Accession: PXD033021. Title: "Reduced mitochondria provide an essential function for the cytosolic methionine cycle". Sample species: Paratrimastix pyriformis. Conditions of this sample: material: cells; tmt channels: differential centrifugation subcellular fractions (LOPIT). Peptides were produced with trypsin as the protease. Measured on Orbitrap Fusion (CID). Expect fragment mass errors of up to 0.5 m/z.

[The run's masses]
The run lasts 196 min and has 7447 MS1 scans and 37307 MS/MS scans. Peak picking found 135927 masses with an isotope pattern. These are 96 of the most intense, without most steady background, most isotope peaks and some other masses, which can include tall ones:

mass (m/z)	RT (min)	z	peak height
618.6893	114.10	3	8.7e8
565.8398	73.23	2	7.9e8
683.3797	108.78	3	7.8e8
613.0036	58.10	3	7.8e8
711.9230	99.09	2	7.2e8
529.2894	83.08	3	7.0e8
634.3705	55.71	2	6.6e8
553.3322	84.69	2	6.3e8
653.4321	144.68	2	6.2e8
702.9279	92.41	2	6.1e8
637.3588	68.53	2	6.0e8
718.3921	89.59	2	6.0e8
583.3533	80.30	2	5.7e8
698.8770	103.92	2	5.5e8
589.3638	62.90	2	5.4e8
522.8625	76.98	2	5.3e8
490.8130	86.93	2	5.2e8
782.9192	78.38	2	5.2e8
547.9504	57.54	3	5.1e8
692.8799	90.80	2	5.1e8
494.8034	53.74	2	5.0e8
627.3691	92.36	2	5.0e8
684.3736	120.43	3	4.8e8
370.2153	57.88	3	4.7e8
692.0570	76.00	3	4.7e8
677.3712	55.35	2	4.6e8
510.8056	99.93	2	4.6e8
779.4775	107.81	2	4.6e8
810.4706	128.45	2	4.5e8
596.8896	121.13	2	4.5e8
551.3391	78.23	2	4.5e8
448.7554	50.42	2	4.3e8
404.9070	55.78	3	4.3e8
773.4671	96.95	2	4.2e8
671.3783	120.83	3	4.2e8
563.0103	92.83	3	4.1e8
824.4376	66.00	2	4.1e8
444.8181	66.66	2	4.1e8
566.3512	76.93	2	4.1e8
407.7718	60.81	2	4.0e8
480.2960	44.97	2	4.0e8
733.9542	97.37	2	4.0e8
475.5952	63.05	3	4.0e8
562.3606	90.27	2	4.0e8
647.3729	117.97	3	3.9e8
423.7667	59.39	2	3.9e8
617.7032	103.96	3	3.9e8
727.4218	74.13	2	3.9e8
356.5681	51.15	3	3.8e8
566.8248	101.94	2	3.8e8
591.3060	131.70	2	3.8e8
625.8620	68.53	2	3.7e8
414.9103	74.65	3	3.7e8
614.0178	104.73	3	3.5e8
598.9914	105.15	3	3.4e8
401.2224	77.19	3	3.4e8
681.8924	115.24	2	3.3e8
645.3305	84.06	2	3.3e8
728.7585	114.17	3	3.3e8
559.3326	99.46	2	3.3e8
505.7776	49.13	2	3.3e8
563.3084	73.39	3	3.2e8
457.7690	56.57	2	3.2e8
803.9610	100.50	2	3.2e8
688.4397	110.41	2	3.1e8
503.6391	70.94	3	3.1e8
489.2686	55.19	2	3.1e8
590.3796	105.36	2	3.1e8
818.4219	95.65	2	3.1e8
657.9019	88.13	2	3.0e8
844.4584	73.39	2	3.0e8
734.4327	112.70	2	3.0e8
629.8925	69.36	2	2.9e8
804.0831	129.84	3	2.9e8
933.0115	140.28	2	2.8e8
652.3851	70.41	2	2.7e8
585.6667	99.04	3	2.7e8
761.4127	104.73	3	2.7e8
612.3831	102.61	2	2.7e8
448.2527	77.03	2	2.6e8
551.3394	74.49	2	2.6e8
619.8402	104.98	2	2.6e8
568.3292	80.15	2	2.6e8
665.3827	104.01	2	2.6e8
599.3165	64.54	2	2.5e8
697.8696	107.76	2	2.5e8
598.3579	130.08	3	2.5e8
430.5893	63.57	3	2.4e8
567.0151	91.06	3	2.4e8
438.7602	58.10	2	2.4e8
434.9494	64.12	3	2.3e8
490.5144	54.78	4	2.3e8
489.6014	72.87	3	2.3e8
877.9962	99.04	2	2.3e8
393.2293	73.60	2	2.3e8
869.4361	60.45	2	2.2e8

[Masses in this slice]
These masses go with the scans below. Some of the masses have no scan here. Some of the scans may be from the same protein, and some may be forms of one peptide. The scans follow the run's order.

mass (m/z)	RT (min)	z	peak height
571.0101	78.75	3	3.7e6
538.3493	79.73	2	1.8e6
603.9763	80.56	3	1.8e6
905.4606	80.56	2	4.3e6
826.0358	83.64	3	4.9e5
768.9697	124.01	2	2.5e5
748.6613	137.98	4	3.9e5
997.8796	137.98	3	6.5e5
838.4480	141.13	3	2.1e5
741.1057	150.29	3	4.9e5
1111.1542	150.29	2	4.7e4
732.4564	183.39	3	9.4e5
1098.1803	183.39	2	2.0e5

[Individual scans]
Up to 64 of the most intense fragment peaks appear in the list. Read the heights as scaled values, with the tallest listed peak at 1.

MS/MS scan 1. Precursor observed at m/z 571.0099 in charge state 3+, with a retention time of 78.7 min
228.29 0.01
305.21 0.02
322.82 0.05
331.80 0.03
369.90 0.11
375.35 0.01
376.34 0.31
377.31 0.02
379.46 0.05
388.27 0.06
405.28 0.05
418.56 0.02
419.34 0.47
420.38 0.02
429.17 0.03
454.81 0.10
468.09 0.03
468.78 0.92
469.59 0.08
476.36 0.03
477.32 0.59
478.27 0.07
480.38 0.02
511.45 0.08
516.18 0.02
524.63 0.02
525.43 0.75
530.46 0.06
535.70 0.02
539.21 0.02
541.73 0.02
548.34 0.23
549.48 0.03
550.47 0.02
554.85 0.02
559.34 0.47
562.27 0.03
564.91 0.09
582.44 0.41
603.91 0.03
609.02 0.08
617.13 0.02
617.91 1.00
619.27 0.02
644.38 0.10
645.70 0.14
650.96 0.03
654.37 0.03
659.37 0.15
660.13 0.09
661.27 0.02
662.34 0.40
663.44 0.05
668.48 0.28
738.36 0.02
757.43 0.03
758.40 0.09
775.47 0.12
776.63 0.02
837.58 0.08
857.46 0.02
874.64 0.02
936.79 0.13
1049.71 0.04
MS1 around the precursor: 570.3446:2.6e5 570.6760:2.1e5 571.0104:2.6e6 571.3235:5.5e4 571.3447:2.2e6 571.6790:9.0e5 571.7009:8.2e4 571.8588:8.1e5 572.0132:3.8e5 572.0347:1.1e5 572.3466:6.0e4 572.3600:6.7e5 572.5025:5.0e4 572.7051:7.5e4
Sequences that fit:
1. [TMT6plex]-LHEEVVLNATK[TMT6plex]: very strong
Source protein: Splicing factor 3A subunit 1 (PAPYR_782, A0ABQ8UUG1)
Ions assigned: 617.91 b9(2+), 468.78 b6(2+), 525.43 b7(2+), 477.32 y2, 419.34 b5(2+), 582.44 b8(2+), 662.34 y4, 376.34 y1, 668.48 b10(2+), 548.34 y3, 659.37 b10-H2O(2+), 775.47 y5, 369.90 b4(2+), 644.38 y4-H2O, 564.91 parent-H2O(3+), 758.40 y5-NH3, 837.58 b5, 478.27 y2+i, 388.27 y5(2+), 663.44 y4+i, 1049.71 b7, 757.43 y5-H2O, 549.48 y3+i, 331.80 y4(2+), 738.36 b4, 377.31 y1+i, 776.63 y5+i, 480.38 b2, 874.64 y6

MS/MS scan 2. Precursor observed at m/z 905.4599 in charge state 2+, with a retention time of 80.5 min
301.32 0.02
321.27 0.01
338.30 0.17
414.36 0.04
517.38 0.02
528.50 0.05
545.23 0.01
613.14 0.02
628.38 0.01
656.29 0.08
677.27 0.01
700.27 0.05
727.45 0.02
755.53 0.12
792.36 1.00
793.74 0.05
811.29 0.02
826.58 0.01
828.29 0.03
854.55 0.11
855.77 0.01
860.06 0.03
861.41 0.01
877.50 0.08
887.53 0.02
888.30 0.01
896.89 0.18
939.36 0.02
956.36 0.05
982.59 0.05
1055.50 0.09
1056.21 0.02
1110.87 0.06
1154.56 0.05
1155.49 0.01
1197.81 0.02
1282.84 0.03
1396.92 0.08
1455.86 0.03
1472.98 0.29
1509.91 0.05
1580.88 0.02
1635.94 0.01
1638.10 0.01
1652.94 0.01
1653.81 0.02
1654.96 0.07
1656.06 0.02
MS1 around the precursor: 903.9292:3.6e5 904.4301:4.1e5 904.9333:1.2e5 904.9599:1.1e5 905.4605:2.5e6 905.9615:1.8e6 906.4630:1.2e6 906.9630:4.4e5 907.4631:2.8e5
Sequences that fit:
1. [TMT6plex]-ALNQVVQQSC[Carbamidomethyl]DYR: very strong
Source protein: NAD(+) synthase (glutamine-hydrolyzing) (PAPYR_5940, A0ABQ8UGK2)
Ions assigned: 1472.98 b11, 338.30 y2, 755.53 b5, 854.55 b6, 1055.50 y8, 1396.92 y11, 656.29 b4, 1110.87 b8, 1154.56 y9, 982.59 b7, 956.36 y7, 1509.91 y12, 700.27 y5, 414.36 b2, 1282.84 y10, 828.29 y6, 1455.86 b11-NH3, 301.32 b1, 1197.81 b9, 1635.94 b12, 1155.49 y9+i

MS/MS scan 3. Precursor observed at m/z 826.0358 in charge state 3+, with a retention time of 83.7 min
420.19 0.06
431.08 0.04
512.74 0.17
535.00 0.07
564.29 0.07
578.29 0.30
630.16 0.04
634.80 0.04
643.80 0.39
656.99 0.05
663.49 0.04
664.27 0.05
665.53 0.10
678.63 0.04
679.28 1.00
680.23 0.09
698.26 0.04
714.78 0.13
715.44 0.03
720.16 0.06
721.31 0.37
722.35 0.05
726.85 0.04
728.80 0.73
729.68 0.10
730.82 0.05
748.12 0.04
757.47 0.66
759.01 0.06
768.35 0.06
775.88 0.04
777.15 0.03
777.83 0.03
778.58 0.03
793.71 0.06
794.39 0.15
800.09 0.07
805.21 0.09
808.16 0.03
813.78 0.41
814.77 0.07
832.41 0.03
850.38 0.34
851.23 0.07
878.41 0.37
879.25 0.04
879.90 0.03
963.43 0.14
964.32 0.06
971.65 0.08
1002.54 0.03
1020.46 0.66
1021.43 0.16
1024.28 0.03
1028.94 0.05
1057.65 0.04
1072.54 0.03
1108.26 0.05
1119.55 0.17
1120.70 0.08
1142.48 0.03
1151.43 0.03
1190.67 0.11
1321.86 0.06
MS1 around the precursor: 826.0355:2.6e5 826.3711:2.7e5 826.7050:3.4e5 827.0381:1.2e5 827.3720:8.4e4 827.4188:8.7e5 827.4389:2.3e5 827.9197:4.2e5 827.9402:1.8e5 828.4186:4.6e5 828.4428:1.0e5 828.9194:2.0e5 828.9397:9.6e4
Sequences that fit:
1. [TMT6plex]-TDHDDPNMMAVGIEGEDGTSR: very strong
Source protein: Elongator complex protein 1 (PAPYR_4137, A0ABQ8UKK3)
Ions assigned: 679.28 b10(2+), 728.80 b11(2+), 757.47 b12(2+), 1020.46 y10, 813.78 b13(2+), 643.80 b9(2+), 878.41 b14(2+), 721.31 y7, 850.38 y8, 578.29 b8(2+), 512.74 b7(2+), 1119.55 y11, 1021.43 y10+i, 963.43 y9, 1190.67 y12, 805.21 b13-H2O(2+) or b13-NH3(2+), 1120.70 y11+i, 971.65 b16(2+), 851.23 y8+i, 964.32 y9+i, 420.19 y4, 664.27 y6, 722.35 y7+i, 1028.94 b17(2+), 698.26 b4, 1057.65 b18(2+), 726.85 y14(2+)

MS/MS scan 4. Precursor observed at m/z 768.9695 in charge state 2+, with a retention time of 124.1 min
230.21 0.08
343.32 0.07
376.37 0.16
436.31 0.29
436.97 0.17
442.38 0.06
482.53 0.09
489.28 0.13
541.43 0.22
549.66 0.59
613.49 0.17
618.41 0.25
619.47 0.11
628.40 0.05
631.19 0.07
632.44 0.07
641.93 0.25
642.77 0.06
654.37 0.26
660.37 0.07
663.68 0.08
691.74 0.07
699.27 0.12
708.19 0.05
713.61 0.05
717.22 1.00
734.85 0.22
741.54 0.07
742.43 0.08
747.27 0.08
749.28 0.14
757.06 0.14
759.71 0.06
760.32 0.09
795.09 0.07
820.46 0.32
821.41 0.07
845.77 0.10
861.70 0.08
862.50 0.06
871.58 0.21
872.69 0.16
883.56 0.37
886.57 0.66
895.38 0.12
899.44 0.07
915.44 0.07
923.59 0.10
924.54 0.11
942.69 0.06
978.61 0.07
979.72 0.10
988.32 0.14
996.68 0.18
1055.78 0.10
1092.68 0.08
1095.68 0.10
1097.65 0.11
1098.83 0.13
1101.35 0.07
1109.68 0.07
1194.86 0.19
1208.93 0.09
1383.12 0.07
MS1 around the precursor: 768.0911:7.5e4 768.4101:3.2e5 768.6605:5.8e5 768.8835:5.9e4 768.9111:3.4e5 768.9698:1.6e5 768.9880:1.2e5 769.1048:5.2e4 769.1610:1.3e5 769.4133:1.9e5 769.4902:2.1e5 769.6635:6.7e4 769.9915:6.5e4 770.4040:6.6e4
Sequences that fit: none found

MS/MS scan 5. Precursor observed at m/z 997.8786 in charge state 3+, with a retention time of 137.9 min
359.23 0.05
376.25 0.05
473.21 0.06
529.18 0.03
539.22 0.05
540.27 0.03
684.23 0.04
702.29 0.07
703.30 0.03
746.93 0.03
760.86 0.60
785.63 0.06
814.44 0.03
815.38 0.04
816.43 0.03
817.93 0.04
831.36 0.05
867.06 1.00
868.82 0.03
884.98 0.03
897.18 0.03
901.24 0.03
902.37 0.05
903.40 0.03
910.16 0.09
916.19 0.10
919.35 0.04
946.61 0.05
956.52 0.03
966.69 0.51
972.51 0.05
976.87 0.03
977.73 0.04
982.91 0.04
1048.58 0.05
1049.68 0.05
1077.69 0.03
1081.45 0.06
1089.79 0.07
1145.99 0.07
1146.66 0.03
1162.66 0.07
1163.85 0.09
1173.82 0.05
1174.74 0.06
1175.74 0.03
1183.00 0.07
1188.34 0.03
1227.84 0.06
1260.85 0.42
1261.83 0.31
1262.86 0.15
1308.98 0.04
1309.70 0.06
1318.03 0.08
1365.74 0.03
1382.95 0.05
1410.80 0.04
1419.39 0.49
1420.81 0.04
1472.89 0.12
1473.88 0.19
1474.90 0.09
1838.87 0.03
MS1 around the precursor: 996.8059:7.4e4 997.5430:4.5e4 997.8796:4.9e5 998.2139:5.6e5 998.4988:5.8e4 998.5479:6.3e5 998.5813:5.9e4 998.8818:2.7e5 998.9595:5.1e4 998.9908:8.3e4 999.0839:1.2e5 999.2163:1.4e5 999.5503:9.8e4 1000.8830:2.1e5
Sequences that fit:
1. [TMT6plex]-ENPNFAFLK[TMT6plex]PDSPFNLYYK[TMT6plex]: very strong
Source protein: Splicing factor 3A subunit 1 (PAPYR_782, A0ABQ8UUG1)
Ions assigned: 760.86 b9(2+), 1260.85 y8, 1261.83 y8+i, 1472.89 y10, 910.16 b12(2+), 1162.66 b8, 702.29 y3, 473.21 b2, 1081.45 y14(2+), 1173.82 y7, 831.36 b5, 359.23 b1, 902.37 b6, 1049.68 b7, 376.25 y1, 815.38 y4, 903.40 b6+i, 814.44 b5-NH3, 703.30 y3+i

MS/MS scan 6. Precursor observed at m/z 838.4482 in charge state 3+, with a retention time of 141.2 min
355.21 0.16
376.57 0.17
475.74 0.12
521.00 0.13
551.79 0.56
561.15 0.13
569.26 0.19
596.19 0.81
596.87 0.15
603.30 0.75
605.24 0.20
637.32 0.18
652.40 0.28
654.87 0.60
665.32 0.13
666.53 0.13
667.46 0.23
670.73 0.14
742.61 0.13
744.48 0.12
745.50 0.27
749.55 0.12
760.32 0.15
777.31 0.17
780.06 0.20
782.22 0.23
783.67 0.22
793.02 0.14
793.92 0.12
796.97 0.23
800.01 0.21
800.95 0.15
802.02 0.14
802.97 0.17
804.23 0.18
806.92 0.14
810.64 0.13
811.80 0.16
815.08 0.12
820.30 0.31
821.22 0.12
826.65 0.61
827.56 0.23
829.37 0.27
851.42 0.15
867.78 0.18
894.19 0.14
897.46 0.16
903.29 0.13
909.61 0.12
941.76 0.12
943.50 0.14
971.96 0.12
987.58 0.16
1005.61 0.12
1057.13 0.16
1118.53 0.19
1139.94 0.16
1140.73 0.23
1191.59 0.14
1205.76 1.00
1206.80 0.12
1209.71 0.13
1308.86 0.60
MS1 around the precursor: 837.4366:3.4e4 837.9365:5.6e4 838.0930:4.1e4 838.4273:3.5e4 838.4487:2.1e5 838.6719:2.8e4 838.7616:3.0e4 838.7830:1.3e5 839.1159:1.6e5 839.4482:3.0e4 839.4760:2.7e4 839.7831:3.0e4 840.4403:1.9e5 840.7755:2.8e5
Sequences that fit: unassigned

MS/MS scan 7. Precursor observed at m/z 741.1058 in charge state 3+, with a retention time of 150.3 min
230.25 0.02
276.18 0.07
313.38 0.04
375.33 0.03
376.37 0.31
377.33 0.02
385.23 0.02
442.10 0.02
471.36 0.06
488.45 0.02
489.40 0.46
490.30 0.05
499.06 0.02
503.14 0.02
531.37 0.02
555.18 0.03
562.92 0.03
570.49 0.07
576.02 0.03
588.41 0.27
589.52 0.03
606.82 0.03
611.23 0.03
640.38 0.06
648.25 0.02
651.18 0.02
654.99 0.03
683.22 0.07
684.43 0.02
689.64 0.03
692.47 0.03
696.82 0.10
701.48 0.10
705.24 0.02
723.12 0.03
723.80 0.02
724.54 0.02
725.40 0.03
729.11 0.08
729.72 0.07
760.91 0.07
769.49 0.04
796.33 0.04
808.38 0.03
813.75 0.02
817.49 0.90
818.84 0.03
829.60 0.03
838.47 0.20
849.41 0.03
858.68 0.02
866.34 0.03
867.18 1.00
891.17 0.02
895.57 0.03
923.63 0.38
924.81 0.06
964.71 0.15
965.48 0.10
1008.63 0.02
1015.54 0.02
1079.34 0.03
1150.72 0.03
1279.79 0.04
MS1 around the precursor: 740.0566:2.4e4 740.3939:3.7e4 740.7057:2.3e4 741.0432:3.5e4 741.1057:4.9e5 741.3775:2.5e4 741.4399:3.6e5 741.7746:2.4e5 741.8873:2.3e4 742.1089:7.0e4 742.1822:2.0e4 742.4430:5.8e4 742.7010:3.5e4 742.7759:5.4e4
Sequences that fit:
1. [TMT6plex]-AFYNLPSGAELQLVLK[TMT6plex]: very strong
Source protein: Splicing factor 3A subunit 1 (PAPYR_782, A0ABQ8UUG1)
Ions assigned: 867.18 b14(2+), 817.49 b13(2+), 489.40 y2, 923.63 b15(2+), 376.37 y1, 588.41 y3, 838.47 b5, 701.48 y4, 696.82 b11(2+), 570.49 y3-H2O, 760.91 b12(2+), 471.36 y2-H2O, 640.38 b10(2+), 490.30 y2+i, 1279.79 b10, 589.52 y3+i, 1150.72 b9, 576.02 b9(2+), 829.60 y5, 725.40 b4, 692.47 y11(2+), 377.33 y1+i

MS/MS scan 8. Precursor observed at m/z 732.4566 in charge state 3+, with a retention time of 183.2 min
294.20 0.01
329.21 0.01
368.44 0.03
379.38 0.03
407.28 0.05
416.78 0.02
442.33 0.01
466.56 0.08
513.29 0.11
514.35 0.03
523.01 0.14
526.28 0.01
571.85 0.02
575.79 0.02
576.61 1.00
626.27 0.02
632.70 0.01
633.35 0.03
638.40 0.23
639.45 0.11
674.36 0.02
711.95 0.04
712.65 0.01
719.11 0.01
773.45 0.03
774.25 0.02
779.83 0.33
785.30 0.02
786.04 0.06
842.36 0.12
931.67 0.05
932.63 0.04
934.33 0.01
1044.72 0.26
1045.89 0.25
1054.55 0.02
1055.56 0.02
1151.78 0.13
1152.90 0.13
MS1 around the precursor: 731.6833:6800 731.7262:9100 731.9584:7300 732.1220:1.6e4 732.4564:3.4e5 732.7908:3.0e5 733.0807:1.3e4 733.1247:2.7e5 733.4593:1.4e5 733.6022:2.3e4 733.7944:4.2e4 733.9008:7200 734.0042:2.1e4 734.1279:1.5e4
Sequences that fit:
1. [TMT6plex]-VIPVPPVIPPLAFLPSPGR: very strong
Source protein: NAD(+) synthase (glutamine-hydrolyzing) (PAPYR_5940, A0ABQ8UGK2)
Ions assigned: 576.61 y11(2+), 779.83 y15(2+), 1044.72 b8, 638.40 b4, 523.01 b8(2+), 1151.78 y11, 842.36 b14(2+), 513.29 y5, 639.45 b4+i, 466.56 b7(2+), 931.67 b7, 711.95 b12(2+), 773.45 y7, 514.35 y5+i, 368.44 b5(2+), 633.35 y12(2+), 626.27 y6, 774.25 y7+i, 442.33 b2

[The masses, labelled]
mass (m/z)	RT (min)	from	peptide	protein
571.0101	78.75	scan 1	[TMT6plex]-LHEEVVLNATK[TMT6plex]	Splicing factor 3A subunit 1 (A0ABQ8UUG1)
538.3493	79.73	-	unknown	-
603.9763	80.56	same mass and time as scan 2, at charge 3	[TMT6plex]-ALNQVVQQSC[Carbamidomethyl]DYR	NAD(+) synthase (glutamine-hydrolyzing) (A0ABQ8UGK2)
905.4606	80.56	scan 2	[TMT6plex]-ALNQVVQQSC[Carbamidomethyl]DYR	NAD(+) synthase (glutamine-hydrolyzing) (A0ABQ8UGK2)
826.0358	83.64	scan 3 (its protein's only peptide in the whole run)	[TMT6plex]-TDHDDPNMMAVGIEGEDGTSR	Elongator complex protein 1 (A0ABQ8UKK3) (rests on one peptide)
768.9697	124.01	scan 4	unknown	-
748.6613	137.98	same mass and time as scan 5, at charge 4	[TMT6plex]-ENPNFAFLK[TMT6plex]PDSPFNLYYK[TMT6plex]	Splicing factor 3A subunit 1 (A0ABQ8UUG1)
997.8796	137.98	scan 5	[TMT6plex]-ENPNFAFLK[TMT6plex]PDSPFNLYYK[TMT6plex]	Splicing factor 3A subunit 1 (A0ABQ8UUG1)
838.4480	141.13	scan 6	unknown	-
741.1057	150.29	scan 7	[TMT6plex]-AFYNLPSGAELQLVLK[TMT6plex]	Splicing factor 3A subunit 1 (A0ABQ8UUG1)
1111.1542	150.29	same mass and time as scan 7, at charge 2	[TMT6plex]-AFYNLPSGAELQLVLK[TMT6plex]	Splicing factor 3A subunit 1 (A0ABQ8UUG1)
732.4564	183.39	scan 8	[TMT6plex]-VIPVPPVIPPLAFLPSPGR	NAD(+) synthase (glutamine-hydrolyzing) (A0ABQ8UGK2)
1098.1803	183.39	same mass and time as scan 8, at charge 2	[TMT6plex]-VIPVPPVIPPLAFLPSPGR	NAD(+) synthase (glutamine-hydrolyzing) (A0ABQ8UGK2)

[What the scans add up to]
- Scans 1, 5 and 7: 3 peptides of Splicing factor 3A subunit 1 (PAPYR_782, A0ABQ8UUG1). These scans cover residues 47-65, 68-78 and 515-530 of its 537 residues.
- Scans 2 and 8: 2 peptides of NAD(+) synthase (glutamine-hydrolyzing) (PAPYR_5940, A0ABQ8UGK2). These scans cover residues 105-117 and 318-336 of its 805 residues.